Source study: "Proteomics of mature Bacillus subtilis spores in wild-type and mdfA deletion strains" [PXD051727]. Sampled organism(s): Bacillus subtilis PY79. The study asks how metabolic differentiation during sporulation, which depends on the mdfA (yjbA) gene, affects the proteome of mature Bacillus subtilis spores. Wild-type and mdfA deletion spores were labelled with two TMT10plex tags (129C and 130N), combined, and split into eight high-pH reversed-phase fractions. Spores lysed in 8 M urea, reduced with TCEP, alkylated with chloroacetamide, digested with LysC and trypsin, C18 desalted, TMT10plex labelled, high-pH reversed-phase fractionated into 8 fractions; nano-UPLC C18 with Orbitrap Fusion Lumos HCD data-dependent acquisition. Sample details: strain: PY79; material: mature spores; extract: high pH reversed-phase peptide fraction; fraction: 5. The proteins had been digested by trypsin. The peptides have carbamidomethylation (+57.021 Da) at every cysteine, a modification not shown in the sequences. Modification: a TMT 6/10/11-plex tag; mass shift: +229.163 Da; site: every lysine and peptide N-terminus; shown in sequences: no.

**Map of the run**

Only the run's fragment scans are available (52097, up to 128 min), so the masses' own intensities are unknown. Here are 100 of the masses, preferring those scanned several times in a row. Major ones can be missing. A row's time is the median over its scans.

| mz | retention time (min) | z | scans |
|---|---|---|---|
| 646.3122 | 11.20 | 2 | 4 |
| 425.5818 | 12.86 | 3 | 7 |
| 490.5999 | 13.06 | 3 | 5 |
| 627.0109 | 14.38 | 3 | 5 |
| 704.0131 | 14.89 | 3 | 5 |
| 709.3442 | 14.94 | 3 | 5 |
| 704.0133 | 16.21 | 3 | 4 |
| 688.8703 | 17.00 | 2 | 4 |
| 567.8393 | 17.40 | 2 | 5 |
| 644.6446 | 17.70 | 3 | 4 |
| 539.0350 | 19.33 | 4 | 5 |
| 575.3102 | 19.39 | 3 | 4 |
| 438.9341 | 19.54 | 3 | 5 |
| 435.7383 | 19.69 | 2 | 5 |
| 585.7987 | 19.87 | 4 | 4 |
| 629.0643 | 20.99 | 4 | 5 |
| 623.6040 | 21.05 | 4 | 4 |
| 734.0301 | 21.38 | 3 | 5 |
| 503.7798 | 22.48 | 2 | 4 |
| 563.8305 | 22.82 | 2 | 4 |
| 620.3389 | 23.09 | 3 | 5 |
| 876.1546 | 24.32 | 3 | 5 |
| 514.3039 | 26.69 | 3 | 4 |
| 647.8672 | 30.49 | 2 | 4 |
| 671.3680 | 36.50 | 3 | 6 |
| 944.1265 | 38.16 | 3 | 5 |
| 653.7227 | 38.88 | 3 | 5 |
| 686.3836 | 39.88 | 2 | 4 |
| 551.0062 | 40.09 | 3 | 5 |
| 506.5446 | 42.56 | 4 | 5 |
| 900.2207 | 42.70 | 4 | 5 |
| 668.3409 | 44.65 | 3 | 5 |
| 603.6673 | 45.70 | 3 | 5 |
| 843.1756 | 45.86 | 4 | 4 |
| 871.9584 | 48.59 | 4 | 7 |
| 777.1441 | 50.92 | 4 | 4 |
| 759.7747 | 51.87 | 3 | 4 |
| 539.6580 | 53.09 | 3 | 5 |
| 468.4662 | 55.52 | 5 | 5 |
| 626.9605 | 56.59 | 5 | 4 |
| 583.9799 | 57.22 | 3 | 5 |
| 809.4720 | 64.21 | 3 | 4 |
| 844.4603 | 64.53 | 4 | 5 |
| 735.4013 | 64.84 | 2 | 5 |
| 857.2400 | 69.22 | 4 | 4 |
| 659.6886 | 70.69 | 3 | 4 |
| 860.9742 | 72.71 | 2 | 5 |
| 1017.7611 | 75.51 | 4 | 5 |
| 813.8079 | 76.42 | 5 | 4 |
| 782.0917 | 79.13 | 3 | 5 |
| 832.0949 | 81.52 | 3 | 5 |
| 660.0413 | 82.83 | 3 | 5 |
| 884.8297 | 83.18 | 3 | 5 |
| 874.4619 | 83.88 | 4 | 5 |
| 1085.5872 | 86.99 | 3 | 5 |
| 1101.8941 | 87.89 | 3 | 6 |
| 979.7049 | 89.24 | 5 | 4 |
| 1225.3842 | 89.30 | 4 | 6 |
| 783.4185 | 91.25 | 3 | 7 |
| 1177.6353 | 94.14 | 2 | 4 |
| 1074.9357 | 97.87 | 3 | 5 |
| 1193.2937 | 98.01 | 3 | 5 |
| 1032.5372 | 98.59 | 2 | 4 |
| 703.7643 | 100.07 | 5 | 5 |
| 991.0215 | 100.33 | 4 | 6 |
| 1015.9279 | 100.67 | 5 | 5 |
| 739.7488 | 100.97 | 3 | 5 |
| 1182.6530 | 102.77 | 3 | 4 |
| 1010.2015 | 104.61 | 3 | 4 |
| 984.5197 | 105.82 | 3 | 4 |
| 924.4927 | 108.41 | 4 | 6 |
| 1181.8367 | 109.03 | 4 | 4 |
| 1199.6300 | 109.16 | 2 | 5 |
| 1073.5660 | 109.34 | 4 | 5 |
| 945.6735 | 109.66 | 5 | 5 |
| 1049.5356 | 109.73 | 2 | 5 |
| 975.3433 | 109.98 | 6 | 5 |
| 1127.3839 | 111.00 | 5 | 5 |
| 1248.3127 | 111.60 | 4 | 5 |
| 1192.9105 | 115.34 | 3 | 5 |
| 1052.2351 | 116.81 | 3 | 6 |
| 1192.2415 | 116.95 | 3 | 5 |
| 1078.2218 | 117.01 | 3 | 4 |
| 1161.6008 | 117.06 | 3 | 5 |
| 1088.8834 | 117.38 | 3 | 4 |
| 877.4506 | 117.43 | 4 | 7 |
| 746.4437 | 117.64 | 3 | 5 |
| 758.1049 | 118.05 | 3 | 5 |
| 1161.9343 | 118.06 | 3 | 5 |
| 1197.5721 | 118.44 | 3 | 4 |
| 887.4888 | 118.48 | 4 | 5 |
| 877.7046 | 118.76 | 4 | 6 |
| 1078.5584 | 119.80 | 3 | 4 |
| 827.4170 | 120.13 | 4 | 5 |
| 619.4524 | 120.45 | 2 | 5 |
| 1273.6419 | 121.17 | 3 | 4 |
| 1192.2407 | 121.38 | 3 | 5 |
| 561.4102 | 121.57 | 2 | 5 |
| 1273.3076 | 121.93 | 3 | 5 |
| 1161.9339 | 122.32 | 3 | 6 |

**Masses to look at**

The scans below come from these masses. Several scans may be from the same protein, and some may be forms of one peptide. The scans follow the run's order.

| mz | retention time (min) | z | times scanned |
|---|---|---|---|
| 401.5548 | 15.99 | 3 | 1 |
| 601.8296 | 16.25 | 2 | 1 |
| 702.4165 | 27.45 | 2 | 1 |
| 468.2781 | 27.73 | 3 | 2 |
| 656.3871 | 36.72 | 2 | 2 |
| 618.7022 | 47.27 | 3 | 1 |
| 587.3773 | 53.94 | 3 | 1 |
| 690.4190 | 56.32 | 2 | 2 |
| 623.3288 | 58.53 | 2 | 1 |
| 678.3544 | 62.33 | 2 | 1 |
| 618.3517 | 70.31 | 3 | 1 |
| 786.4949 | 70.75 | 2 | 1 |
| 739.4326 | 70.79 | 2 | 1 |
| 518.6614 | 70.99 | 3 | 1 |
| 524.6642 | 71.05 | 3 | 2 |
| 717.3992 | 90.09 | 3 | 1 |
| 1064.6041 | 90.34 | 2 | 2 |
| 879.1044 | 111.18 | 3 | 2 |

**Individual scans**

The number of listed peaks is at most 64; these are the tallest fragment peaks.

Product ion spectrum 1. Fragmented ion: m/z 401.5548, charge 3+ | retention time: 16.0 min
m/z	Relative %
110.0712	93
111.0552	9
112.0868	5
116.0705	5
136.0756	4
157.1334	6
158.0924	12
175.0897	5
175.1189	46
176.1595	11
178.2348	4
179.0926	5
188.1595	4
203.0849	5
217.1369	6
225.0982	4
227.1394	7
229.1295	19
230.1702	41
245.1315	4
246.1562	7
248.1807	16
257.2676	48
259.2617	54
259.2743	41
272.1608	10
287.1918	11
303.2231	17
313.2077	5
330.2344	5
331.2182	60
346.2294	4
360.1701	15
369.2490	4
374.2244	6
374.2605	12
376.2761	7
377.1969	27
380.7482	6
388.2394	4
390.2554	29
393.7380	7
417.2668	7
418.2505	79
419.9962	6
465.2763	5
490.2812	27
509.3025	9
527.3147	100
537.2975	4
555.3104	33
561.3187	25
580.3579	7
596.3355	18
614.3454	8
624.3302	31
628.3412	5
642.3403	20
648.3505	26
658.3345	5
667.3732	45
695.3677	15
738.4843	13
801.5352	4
Peak assignments: 527.31 = a3; 110.07 = imm H; 418.25 = b2; 331.22 = b1; 175.12 = y1; 230.17 = intact tag; 555.31 = b3; 624.33 = b4-18; 390.26 = a2; 377.20 = y3; 490.28 = y4; 648.35 = y6; 561.32 = y5; 642.34 = b4; 229.13 = y2-17; 303.22 = a1; 695.37 = b5-18; 360.17 = y3-17; 158.09 = y1-17; 272.16 = internal-SAI; 614.35 = a4; 246.16 = y2; 217.14 = internal-IM-28; 203.08 = internal-MA; 175.09 = internal-MA-28; 112.09 = imm R-17; 537.30 = b3-18; 225.10 = internal-SH; 245.13 = internal-IM
Best hit: TSHSAIMAR
Assignment confidence: confident
From: Phosphoenolpyruvate-protein phosphotransferase (ptsI, P08838)

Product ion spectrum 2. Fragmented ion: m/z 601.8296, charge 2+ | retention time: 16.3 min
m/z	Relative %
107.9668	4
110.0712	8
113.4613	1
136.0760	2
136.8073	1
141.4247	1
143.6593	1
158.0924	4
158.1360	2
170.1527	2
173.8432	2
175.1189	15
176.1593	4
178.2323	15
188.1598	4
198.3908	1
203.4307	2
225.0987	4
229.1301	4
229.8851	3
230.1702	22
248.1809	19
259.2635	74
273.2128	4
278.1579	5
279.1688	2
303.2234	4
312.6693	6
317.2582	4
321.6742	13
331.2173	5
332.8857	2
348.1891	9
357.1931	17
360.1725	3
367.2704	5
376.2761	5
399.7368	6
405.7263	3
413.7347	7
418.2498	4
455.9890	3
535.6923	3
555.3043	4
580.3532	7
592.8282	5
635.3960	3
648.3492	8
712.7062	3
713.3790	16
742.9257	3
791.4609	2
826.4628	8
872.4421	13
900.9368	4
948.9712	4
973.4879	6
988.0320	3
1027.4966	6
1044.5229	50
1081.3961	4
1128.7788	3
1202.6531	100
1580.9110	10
The same neutral mass as scan 1, in a different charge state and at about the same time. The peaks in common include scan 1's b1, b2, b3, y1 and y6.
Peak assignments: 1202.65 = precursor; 230.17 = intact tag; 357.19 = b5^2; 713.38 = b5; 175.12 = y1; 872.44 = y8; 321.67 = b4^2; 348.19 = b5-18^2; 110.07 = imm H; 826.46 = b6; 648.35 = y6; 413.73 = b6^2; 312.67 = b4-18^2; 331.22 = b1; 592.83 = precursor-18^2; 555.30 = b3; 303.22 = a1; 158.09 = y1-17; 418.25 = b2; 229.13 = y2-17; 360.17 = y3-17
Best hit: TSHSAIMAR
Assignment confidence: confident
From: Phosphoenolpyruvate-protein phosphotransferase (ptsI, P08838)

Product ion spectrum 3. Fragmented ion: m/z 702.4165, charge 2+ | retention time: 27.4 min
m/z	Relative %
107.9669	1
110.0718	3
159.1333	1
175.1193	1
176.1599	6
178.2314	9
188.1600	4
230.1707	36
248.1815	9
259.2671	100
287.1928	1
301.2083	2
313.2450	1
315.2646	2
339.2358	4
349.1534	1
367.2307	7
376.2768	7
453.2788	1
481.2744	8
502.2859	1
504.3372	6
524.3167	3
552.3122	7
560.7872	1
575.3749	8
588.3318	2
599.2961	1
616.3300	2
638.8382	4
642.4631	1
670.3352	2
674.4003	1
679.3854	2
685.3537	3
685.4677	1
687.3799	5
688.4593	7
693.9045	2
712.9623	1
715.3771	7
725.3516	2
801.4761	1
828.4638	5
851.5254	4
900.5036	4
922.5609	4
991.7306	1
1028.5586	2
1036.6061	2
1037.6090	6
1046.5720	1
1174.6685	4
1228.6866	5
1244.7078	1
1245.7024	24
Peak assignments: 230.17 = intact tag; 481.27 = b2; 575.37 = y3; 715.38 = b4; 552.31 = b3; 376.28 = y1; 367.23 = b1; 688.46 = y4; 1037.61 = y7 13C; 504.34 = y2; 828.46 = b5; 687.38 = a4; 339.24 = a1; 851.53 = y5; 922.56 = y6; 110.07 = imm H; 524.32 = a3; 1036.61 = y7; 453.28 = a2; 349.15 = internal-NAY
Best hit: HNAYLAQK with an M+1 precursor
Assignment confidence: confident
From: Phosphoenolpyruvate-protein phosphotransferase (ptsI, P08838)

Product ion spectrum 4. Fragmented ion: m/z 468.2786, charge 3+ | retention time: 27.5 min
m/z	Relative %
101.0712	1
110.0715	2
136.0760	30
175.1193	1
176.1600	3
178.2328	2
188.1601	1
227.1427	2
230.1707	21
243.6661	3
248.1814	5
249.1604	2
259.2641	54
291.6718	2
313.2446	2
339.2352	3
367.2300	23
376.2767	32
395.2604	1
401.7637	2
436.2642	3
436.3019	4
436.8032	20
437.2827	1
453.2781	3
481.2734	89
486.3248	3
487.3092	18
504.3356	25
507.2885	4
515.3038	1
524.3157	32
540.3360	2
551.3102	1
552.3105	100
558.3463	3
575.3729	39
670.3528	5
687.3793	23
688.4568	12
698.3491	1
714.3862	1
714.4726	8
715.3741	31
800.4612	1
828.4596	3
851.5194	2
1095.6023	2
Peak assignments: 552.31 = b3; 481.27 = b2; 575.37 = y3; 524.32 = a3; 376.28 = y1; 715.37 = b4; 136.08 = imm Y; 504.34 = y2; 367.23 = b1; 687.38 = a4; 230.17 = intact tag; 487.31 = y2-17; 688.46 = y4; 558.35 = y3-17; 453.28 = a2; 828.46 = b5; 339.24 = a1; 486.32 = y2-18; 110.07 = imm H; 851.52 = y5; 698.35 = b4-17; 800.46 = a5; 101.07 = imm Q
Best hit: HNAYLAQK
Assignment confidence: confident
From: Phosphoenolpyruvate-protein phosphotransferase (ptsI, P08838)

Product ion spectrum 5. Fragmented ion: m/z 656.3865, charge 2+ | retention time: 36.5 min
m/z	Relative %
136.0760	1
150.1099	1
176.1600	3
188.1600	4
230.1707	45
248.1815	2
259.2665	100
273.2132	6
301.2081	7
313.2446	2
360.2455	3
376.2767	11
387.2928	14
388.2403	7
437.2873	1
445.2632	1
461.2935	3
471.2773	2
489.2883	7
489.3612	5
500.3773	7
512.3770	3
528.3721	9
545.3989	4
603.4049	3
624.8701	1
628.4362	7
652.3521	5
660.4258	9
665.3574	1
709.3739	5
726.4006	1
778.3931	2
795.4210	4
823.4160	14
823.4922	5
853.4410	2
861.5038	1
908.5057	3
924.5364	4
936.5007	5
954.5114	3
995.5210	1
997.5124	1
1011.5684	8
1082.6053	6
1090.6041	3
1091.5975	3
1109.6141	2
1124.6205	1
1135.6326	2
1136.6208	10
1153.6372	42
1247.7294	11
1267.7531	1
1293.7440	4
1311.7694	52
Peak assignments: 1311.77 = precursor; 230.17 = intact tag; 823.42 = b6; 376.28 = y1; 660.43 = y4; 1011.57 = y7; 301.21 = b1; 489.29 = b3; 388.24 = b2; 273.21 = a1; 489.36 = y2; 823.49 = y5; 936.50 = b7; 709.37 = b5; 652.35 = b4; 795.42 = a6; 924.54 = y6; 603.40 = y3; 360.25 = a2; 908.51 = a7; 461.29 = a3; 471.28 = b3-18; 136.08 = imm Y
Best hit: ASTYGNLK
Assignment confidence: confident
From: Phosphoenolpyruvate-protein phosphotransferase (ptsI, P08838)

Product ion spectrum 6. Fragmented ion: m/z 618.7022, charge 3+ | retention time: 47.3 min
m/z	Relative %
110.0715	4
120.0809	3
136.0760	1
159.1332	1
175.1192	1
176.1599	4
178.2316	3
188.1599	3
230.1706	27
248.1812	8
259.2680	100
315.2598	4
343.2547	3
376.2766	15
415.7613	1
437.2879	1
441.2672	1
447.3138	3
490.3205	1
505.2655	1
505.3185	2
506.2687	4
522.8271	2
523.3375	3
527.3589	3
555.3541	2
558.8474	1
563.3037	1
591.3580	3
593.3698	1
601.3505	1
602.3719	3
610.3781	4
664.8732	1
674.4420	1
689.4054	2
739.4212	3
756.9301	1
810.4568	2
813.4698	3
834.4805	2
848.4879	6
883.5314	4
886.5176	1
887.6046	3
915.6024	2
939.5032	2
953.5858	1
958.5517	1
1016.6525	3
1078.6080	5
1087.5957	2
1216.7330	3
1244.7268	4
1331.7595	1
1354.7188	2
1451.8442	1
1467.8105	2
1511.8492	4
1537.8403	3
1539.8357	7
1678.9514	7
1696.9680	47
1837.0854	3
Peak assignments: 230.17 = intact tag; 376.28 = y1; 315.26 = a1; 610.38 = y3; 1511.85 = y9; 1244.73 = b7; 739.42 = y4; 343.25 = b1; 887.60 = a4; 120.08 = imm F; 1216.73 = a7; 810.46 = y5; 915.60 = b4; 939.50 = y6; 522.83 = b5^2; 1331.76 = b8
Best hit: LSKQEAESFK
Assignment confidence: probable
From: Phosphoenolpyruvate-protein phosphotransferase (ptsI, P08838)

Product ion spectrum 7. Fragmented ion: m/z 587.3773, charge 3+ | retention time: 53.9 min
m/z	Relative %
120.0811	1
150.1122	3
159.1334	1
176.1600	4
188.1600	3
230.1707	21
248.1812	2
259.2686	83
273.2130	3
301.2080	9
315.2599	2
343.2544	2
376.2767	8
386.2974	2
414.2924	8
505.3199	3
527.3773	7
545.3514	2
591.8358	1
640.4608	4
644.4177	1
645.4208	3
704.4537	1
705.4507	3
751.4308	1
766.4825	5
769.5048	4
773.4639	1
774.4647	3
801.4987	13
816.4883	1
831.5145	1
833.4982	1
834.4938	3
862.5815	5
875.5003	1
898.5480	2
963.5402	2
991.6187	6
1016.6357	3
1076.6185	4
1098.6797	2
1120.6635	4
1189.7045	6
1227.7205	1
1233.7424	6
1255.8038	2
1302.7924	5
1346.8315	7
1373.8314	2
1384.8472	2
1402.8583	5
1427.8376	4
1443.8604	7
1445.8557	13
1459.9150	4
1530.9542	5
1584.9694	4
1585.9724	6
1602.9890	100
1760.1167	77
Peak assignments: 1760.12 = precursor; 230.17 = intact tag; 301.21 = b1; 414.29 = b2; 376.28 = y1; 1346.83 = y7; 527.38 = b3; 1233.74 = y6; 991.62 = y4; 862.58 = y3; 1459.92 = y8; 1120.66 = y5; 640.46 = b4; 769.50 = b5; 505.32 = y2; 273.21 = a1; 386.30 = a2; 898.55 = b6; 1384.85 = b8; 1255.80 = b7
Best hit: AILLEEKEK
Assignment confidence: confident
From: Phosphoenolpyruvate-protein phosphotransferase (ptsI, P08838)

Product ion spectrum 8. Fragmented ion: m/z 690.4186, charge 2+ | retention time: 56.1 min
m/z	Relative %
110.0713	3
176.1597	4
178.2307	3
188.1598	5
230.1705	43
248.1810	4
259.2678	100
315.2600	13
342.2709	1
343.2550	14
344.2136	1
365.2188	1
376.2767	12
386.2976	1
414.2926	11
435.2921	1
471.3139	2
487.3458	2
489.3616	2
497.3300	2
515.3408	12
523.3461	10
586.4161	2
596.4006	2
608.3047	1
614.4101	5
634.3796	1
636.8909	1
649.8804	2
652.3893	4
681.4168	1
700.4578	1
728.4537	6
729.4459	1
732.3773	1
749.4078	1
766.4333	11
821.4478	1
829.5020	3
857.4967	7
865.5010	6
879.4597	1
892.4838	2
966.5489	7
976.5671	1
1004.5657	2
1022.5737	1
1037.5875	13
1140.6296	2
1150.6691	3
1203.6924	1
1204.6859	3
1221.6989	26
Peak assignments: 230.17 = intact tag; 343.26 = b1; 315.26 = a1; 1037.59 = y7; 515.34 = b3; 376.28 = y1; 766.43 = y4; 414.29 = b2; 523.35 = y2; 966.55 = y6; 857.50 = b6; 865.50 = y5; 728.45 = b5; 614.41 = b4; 652.39 = y3; 829.50 = a6; 497.33 = b3-18; 487.35 = a3; 1004.57 = b7; 596.40 = b4-18; 586.42 = a4; 749.41 = y4-17; 386.30 = a2; 681.42 = precursor-18^2; 634.38 = y3-18; 976.57 = a7; 700.46 = a5
Best hit: IATVNEFK
Assignment confidence: confident
From: Phosphoenolpyruvate-protein phosphotransferase (ptsI, P08838)

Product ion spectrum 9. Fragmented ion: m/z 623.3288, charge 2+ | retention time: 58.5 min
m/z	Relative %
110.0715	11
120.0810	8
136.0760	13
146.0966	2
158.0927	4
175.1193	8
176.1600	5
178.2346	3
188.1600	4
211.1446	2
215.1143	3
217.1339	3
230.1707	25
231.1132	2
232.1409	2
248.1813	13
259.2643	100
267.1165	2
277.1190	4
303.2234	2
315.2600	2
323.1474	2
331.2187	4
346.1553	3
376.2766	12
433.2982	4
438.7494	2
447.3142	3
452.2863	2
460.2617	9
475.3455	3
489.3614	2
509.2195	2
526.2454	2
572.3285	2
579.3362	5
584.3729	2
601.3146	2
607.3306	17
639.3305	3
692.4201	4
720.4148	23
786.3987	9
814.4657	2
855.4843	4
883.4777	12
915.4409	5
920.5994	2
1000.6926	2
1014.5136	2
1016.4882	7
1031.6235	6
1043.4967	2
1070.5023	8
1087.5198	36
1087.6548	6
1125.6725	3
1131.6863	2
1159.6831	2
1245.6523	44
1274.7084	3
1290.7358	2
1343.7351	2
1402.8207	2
Peak assignments: 1245.65 = precursor; 230.17 = intact tag; 720.41 = b4; 607.33 = b3; 136.08 = imm Y; 883.48 = b5; 786.40 = y6; 460.26 = b2; 175.12 = y1; 120.08 = imm F; 915.44 = y7; 579.34 = a3; 158.09 = y1-17; 331.22 = b1; 692.42 = a4; 855.48 = a5; 215.11 = y2-17; 346.16 = y3-17; 639.33 = y5; 303.22 = a1; 526.25 = y4; 509.22 = y4-17; 232.14 = y2; 1014.51 = b6
Best hit: TEFLYMGR
Assignment confidence: confident
From: Phosphoenolpyruvate-protein phosphotransferase (ptsI, P08838)

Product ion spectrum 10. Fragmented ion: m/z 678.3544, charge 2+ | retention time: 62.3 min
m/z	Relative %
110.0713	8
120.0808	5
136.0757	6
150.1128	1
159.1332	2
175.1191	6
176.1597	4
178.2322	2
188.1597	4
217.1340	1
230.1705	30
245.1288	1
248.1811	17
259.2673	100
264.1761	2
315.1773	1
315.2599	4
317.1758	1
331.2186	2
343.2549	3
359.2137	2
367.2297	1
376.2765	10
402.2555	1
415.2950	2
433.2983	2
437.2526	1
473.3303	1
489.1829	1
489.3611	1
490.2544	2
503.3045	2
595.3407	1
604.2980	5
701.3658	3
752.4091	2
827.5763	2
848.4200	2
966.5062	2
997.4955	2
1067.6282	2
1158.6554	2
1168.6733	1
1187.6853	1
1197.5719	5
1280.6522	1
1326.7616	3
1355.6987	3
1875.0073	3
Peak assignments: 230.17 = intact tag; 175.12 = y1; 136.08 = imm Y; 604.30 = b3; 120.08 = imm F; 1355.70 = precursor; 848.42 = b5; 752.41 = y6; 331.22 = a1; 359.21 = b1; 997.50 = y8; 490.25 = b2
Best hit: EMNPFLGYR
Assignment confidence: probable
From: Phosphoenolpyruvate-protein phosphotransferase (ptsI, P08838)

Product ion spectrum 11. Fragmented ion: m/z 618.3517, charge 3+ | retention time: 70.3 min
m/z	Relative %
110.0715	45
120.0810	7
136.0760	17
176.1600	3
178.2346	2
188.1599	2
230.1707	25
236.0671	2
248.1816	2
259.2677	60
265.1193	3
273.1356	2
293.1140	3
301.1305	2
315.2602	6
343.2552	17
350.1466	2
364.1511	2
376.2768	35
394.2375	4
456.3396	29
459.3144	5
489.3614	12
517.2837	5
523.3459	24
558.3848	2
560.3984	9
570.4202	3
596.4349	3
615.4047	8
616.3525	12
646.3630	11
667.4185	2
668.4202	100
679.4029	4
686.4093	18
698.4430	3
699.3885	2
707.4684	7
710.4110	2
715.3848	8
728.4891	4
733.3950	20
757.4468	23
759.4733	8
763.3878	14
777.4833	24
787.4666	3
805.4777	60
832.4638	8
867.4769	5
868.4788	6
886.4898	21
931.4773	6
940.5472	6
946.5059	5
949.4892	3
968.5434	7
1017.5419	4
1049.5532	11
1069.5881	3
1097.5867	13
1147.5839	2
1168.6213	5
Peak assignments: 376.28 = y1; 230.17 = intact tag; 733.40 = b5; 343.26 = b1; 489.36 = y2; 646.36 = b4; 560.40 = y3; 715.38 = b5-18; 832.46 = b6; 120.08 = imm F; 707.47 = y4; 315.26 = a1; 946.51 = b7; 1017.54 = b8
Best hit: ISTDSVNAEFALK
Assignment confidence: confident
From: Phosphoenolpyruvate-protein phosphotransferase (ptsI, P08838)
Further peaks fit a co-eluting peptide: SAEVM[+15.9949]VSILGVM[+15.9949]K [z=3] - 517.28 = b3; 616.35 = b4; 679.40 = y4; 763.39 = b5; 949.49 = b7

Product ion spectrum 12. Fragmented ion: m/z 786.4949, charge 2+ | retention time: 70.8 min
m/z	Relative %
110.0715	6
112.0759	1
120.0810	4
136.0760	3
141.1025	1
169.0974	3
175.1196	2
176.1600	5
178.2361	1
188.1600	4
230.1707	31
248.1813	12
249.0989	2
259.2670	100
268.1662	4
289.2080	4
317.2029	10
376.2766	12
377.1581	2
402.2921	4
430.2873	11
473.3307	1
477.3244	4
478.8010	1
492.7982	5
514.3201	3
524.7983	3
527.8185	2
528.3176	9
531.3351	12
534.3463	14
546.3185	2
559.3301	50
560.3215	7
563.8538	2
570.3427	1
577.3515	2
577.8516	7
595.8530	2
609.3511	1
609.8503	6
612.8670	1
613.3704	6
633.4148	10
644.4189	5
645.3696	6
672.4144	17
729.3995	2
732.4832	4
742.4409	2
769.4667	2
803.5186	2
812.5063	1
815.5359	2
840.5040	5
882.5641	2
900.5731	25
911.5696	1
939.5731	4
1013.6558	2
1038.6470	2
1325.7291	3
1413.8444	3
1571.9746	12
Peak assignments: 559.33 = b3; 230.17 = intact tag; 900.57 = y7; 672.41 = b4; 534.35 = y3; 376.28 = y1; 531.34 = a3; 1571.97 = precursor; 430.29 = b2; 317.20 = b1; 633.41 = y4; 644.42 = a4; 840.50 = b6; 477.32 = y2; 402.29 = a2; 268.17 = internal-PAV; 732.48 = y5; 939.57 = b7; 289.21 = a1; 169.10 = internal-PA; 1013.66 = y8; 803.52 = y6; 769.47 = b5; 1038.65 = b8; 882.56 = y7-18; 141.10 = internal-PA-28; 812.51 = a6
Best hit: SLEIPAVVGTK
Assignment confidence: confident
From: Phosphoenolpyruvate-protein phosphotransferase (ptsI, P08838)

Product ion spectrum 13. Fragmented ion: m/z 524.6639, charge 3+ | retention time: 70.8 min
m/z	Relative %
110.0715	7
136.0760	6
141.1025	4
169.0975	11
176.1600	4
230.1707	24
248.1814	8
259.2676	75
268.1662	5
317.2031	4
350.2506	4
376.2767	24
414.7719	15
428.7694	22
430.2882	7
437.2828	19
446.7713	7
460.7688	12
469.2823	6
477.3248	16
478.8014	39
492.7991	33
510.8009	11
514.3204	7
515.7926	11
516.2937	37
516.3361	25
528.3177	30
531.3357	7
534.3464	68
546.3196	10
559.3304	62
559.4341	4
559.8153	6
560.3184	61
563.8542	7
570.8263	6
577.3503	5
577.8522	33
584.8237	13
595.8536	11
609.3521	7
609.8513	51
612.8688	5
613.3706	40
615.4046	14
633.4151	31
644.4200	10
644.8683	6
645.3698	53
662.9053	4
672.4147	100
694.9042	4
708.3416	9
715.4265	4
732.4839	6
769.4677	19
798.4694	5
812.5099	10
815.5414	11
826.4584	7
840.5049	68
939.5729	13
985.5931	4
The same neutral mass as scan 12, in a different charge state and at about the same time. The peaks in common include that scan's b5, b6, b7, y1, y2, y3, y4 and y5.
Peak assignments: 672.41 = b4; 840.50 = b6; 534.35 = y3; 559.33 = b3; 633.42 = y4; 516.34 = y3-18; 376.28 = y1; 230.17 = intact tag; 769.47 = b5; 477.32 = y2; 615.40 = y4-18; 939.57 = b7; 644.42 = a4; 812.51 = a6; 531.34 = a3; 430.29 = b2; 732.48 = y5; 268.17 = internal-PAV; 317.20 = b1
Best hit: SLEIPAVVGTK
Assignment confidence: confident
From: Phosphoenolpyruvate-protein phosphotransferase (ptsI, P08838)

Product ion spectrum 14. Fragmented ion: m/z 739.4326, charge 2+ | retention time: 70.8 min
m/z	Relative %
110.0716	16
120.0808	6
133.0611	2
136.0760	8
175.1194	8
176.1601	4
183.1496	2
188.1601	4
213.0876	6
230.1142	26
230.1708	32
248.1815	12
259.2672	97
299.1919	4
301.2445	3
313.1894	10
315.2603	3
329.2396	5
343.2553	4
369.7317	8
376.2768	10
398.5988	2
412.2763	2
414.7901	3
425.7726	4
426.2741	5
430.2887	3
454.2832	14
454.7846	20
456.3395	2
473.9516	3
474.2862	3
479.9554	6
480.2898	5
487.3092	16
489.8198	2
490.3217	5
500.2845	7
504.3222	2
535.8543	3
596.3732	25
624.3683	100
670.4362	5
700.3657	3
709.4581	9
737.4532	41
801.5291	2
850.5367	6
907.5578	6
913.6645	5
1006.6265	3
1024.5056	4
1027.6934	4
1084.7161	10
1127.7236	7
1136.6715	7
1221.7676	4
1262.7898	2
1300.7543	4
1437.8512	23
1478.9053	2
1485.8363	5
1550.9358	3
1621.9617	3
Peak assignments: 624.37 = b4; 737.45 = b5; 230.17 = intact tag; 230.11 = y2; 596.37 = a4; 487.31 = b3; 110.07 = imm H; 454.28 = b7^2; 709.46 = a5; 850.54 = b6; 907.56 = b7; 213.09 = y2-17; 329.24 = b1; 425.77 = b6^2; 1006.63 = b8; 301.24 = a1; 430.29 = b2; 412.28 = b2-18; 133.06 = y1
Best hit: VTGHLLGVEIPN
Assignment confidence: confident
From: Phosphoenolpyruvate-protein phosphotransferase (ptsI, P08838)

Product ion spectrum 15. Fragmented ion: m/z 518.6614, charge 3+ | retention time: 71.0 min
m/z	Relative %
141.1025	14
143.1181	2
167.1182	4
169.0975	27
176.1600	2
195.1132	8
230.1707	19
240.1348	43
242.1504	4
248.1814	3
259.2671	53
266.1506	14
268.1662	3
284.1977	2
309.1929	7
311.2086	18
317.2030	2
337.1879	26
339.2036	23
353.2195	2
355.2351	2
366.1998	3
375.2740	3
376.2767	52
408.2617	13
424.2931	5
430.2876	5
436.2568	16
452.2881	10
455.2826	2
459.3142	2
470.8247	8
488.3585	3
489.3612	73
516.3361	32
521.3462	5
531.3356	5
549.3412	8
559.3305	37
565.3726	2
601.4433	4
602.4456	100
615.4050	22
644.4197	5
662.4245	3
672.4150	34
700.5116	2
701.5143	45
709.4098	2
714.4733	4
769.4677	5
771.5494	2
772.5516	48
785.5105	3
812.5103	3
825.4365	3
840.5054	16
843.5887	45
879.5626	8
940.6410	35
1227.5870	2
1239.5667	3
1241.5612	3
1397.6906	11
Against scan 13, this peptide measures about 18.01 Da lighter. The peaks in common include scan 13's b1, b2, b3, b4, b5, b6 and y1. Shifted by that mass: that scan's y2 to 459.31, y3 to 516.34, y4 to 615.41, y5 to 714.47.
Peak assignments: 376.28 = y1; 240.13 = internal-VGT[-18.0106]; 559.33 = b3; 672.42 = b4; 516.34 = y3; 339.20 = internal-VVGT[-18.0106]; 615.41 = y4; 230.17 = intact tag; 840.51 = b6; 769.47 = b5; 531.34 = a3; 644.42 = a4; 430.29 = b2; 714.47 = y5; 812.51 = a6; 268.17 = internal-PAV; 785.51 = y6; 317.20 = b1; 459.31 = y2
Best hit: SLEIPAVVGT[-18.0106]K
Assignment confidence: probable
From: Phosphoenolpyruvate-protein phosphotransferase (ptsI, P08838)

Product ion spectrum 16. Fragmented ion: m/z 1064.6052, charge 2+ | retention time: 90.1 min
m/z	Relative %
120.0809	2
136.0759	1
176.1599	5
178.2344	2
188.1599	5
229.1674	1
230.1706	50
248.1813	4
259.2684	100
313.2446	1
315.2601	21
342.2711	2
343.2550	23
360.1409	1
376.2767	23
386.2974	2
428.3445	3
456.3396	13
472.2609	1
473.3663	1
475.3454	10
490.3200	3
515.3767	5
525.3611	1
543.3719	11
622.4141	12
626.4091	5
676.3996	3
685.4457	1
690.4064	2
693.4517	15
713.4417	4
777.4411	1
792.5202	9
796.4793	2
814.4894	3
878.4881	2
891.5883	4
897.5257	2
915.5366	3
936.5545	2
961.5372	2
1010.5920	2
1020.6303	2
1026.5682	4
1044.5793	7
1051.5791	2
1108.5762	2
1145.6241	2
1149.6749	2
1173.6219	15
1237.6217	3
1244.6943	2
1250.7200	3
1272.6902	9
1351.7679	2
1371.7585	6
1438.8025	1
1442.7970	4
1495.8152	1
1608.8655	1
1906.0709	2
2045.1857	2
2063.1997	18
Peak assignments: 230.17 = intact tag; 343.26 = b1; 376.28 = y1; 315.26 = a1; 693.45 = y4; 1173.62 = b9-64; 456.34 = b2; 622.41 = y3; 543.37 = b3; 475.35 = y2; 792.52 = y5; 1272.69 = b10-64; 1044.58 = b8-64; 1371.76 = b11-64; 515.38 = a3; 626.41 = b4-64; 713.44 = b5-64; 891.59 = y6; 1442.80 = b12-64; 428.34 = a2; 814.49 = b6-64; 1237.62 = b9; 1250.72 = y9; 915.54 = b7-64; 1020.63 = y7; 120.08 = imm F; 1149.67 = y8; 1351.77 = y10; 1108.58 = b8; 878.49 = b6; 690.41 = b4; 777.44 = b5; 1608.87 = y13-64; 525.36 = b3-18; 360.14 = internal-TEE; 1438.80 = y11
Best hit: ILSM[+15.9949]STTEEVVAFVK
Assignment confidence: confident
From: Phosphoenolpyruvate-protein phosphotransferase (ptsI, P08838)

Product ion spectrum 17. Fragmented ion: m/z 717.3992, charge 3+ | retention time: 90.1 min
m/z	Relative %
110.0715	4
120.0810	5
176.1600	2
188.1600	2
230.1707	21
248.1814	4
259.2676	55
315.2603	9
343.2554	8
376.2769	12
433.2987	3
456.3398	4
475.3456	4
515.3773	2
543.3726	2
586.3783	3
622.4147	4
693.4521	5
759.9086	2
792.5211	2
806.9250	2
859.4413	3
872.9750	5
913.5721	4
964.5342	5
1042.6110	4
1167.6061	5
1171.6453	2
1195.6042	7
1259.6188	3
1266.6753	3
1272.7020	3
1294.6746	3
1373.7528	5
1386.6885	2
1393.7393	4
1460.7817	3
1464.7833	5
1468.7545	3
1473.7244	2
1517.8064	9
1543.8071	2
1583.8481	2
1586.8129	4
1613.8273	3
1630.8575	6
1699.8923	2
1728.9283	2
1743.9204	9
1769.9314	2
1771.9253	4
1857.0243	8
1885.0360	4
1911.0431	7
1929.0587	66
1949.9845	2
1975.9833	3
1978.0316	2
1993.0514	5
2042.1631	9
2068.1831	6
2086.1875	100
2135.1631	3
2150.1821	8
Relative to scan 16, this peptide measures about 21.98 Da heavier. Recurring here: that scan's b1, b2, b3, y1, y2, y3, y4 and y5. Moved by the same mass: that scan's y7 to 1042.61, y9 to 1272.70, y10 to 1373.75, y11 to 1460.78.
Peak assignments: 230.17 = intact tag; 376.28 = y1; 315.26 = a1; 343.26 = b1; 2150.18 = precursor; 1195.60 = b9-64; 1630.86 = y13-64; 1373.75 = y10; 693.45 = y4; 120.08 = imm F; 1464.78 = b12-64; 1393.74 = b11-64; 475.35 = y2; 1042.61 = y7; 622.41 = y3; 456.34 = b2; 1272.70 = y9; 1294.67 = b10-64; 1460.78 = y11; 543.37 = b3; 515.38 = a3; 792.52 = y5
Best hit: ILSM[+15.9949]STTEEVVAFVK and a sodium ion in place of a proton (+21.982 Da), position not fixed by the fragments
Assignment confidence: likely
From: Phosphoenolpyruvate-protein phosphotransferase (ptsI, P08838), if the peptide is right

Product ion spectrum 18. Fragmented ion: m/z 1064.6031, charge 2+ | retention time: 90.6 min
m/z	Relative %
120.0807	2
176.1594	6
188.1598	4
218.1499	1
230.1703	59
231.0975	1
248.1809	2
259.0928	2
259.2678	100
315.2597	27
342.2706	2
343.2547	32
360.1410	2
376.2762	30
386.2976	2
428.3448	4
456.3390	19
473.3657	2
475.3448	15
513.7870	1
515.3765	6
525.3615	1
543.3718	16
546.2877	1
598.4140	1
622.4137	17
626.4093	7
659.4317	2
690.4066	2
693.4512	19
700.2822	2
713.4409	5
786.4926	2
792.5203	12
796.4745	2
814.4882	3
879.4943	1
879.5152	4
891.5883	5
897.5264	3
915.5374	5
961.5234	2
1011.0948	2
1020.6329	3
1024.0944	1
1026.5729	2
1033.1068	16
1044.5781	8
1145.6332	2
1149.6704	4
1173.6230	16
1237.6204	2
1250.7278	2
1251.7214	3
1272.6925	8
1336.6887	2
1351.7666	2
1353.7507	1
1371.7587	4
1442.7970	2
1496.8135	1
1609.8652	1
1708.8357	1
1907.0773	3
Same precursor as scan 16. Recurring here: scan 16's y3, y4, y5, y6, y7, y8, y9 and y10.
Peak assignments: 230.17 = intact tag; 343.25 = b1; 376.28 = y1; 315.26 = a1; 456.34 = b2; 693.45 = y4; 622.41 = y3; 1173.62 = b9-64; 543.37 = b3; 475.34 = y2; 792.52 = y5; 1044.58 = b8-64; 1272.69 = b10-64; 626.41 = b4-64; 515.38 = a3; 891.59 = y6; 915.54 = b7-64; 713.44 = b5-64; 1371.76 = b11-64; 1149.67 = y8; 428.34 = a2; 1020.63 = y7; 814.49 = b6-64; 1237.62 = b9; 1442.80 = b12-64; 1351.77 = y10; 259.09 = internal-EE; 690.41 = b4; 360.14 = internal-TEE; 1336.69 = b10; 961.52 = b7-18; 1250.73 = y9; 120.08 = imm F; 525.36 = b3-18; 231.10 = internal-TE
Best hit: ILSM[+15.9949]STTEEVVAFVK
Assignment confidence: confident
From: Phosphoenolpyruvate-protein phosphotransferase (ptsI, P08838)

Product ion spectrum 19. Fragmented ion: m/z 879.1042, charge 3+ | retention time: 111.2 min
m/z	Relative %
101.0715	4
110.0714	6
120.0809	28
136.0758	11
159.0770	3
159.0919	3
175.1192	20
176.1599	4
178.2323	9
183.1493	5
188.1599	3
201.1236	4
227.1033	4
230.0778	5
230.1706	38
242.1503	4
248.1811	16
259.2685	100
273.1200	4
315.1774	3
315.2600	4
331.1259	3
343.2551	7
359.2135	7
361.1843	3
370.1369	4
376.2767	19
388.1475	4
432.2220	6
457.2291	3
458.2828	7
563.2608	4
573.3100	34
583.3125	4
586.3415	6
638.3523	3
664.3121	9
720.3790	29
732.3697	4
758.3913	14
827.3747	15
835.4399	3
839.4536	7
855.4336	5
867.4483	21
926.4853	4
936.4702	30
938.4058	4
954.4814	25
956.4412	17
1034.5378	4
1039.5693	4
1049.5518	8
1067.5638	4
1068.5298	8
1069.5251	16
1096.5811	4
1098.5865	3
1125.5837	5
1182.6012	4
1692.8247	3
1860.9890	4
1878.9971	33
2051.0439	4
Peak assignments: 230.17 = intact tag; 573.31 = b3; 936.47 = b6-18; 720.38 = b4; 120.08 = imm F; 954.48 = b6; 867.45 = b5; 175.12 = y1; 827.37 = y7; 136.08 = imm Y; 664.31 = y6; 1049.55 = b7-18; 359.21 = b1; 458.28 = b2; 839.45 = a5; 432.22 = y4; 230.08 = internal-ND; 926.49 = a6; 388.15 = internal-GTND; 938.41 = y8-17; 242.15 = internal-IQ; 563.26 = y5; 1067.56 = b7; 201.12 = internal-SI; 101.07 = imm Q; 1039.57 = a7; 273.12 = y2-17; 331.13 = internal-TND; 361.18 = y3; 159.08 = internal-GT
Best hit: EVDFFSIGTNDLIQYTMAADR
Assignment confidence: confident
From: Phosphoenolpyruvate-protein phosphotransferase (ptsI, P08838)

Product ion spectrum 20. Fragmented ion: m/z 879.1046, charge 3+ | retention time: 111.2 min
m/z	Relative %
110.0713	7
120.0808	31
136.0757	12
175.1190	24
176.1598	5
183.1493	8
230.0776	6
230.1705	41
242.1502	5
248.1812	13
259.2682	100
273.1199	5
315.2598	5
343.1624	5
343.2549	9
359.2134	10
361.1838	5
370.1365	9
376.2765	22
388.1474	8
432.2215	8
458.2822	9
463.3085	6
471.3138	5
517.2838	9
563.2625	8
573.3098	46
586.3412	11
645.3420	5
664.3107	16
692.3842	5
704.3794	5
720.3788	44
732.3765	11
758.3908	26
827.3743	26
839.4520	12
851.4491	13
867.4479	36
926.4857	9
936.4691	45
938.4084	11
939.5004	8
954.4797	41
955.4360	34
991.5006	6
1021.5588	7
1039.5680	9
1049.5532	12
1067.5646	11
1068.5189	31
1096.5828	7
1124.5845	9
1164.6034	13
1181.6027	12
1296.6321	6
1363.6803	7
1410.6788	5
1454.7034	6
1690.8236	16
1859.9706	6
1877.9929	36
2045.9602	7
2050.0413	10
Same precursor as scan 19 and at about the same time. Recurring here: that scan's b6, b7, y1, y3, y4, y5, y6 and y7.
Peak assignments: 573.31 = b3; 936.47 = b6-18; 720.38 = b4; 954.48 = b6; 230.17 = intact tag; 867.45 = b5; 955.44 = y8; 1068.52 = y9; 120.08 = imm F; 827.37 = y7; 175.12 = y1; 664.31 = y6; 839.45 = a5; 1049.55 = b7-18; 136.08 = imm Y; 1181.60 = y10; 1067.56 = b7; 938.41 = y8-17; 359.21 = b1; 458.28 = b2; 1124.58 = b8; 926.49 = a6; 1039.57 = a7; 388.15 = internal-GTND; 563.26 = y5; 432.22 = y4; 2045.96 = y18-17; 1296.63 = y11; 230.08 = internal-ND; 1454.70 = b11; 692.38 = a4; 1410.68 = y12; 361.18 = y3; 343.16 = internal-NDL; 273.12 = y2-17; 242.15 = internal-IQ
Best hit: EVDFFSIGTNDLIQYTMAADR
Assignment confidence: confident
From: Phosphoenolpyruvate-protein phosphotransferase (ptsI, P08838)

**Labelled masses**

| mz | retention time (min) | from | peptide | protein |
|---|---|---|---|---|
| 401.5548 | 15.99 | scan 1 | TSHSAIMAR | ptsI |
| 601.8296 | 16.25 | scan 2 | TSHSAIMAR | ptsI |
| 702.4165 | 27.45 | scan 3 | HNAYLAQK with an M+1 precursor | ptsI |
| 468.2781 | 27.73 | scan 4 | HNAYLAQK | ptsI |
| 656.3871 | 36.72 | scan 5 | ASTYGNLK | ptsI |
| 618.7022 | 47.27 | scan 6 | LSKQEAESFK | ptsI |
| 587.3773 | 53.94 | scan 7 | AILLEEKEK | ptsI |
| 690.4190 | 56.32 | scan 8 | IATVNEFK | ptsI |
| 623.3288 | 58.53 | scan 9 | TEFLYMGR | ptsI |
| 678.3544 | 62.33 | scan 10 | EMNPFLGYR | ptsI |
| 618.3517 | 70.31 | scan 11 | ISTDSVNAEFALK | ptsI |
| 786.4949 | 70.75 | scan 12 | SLEIPAVVGTK | ptsI |
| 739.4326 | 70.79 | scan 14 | VTGHLLGVEIPN | ptsI |
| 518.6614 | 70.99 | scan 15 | SLEIPAVVGT[-18.0106]K | ptsI |
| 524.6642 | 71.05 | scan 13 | SLEIPAVVGTK | ptsI |
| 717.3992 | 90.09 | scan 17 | ILSM[+15.9949]STTEEVVAFVK + a sodium ion in place of a proton (+21.982 Da) (site open) (uncertain) | ptsI, if the peptide is right |
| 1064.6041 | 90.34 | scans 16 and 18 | ILSM[+15.9949]STTEEVVAFVK | ptsI |
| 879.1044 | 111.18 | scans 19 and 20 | EVDFFSIGTNDLIQYTMAADR | ptsI |

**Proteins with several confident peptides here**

- Scans 1, 2, 3, 4, 5, 6, 7, 8, 9, 10, 11, 12, 13, 14, 15, 16, 18, 19 and 20: 13 peptides of Phosphoenolpyruvate-protein phosphotransferase (ptsI, P08838). These scans cover residues 93-105, 137-148, 187-206, 243-250, 297-304, 350-358, 380-387, 393-400, 404-412, 445-465, 540-549 and 552-566 of its 570 residues. Scan 17 may belong here too.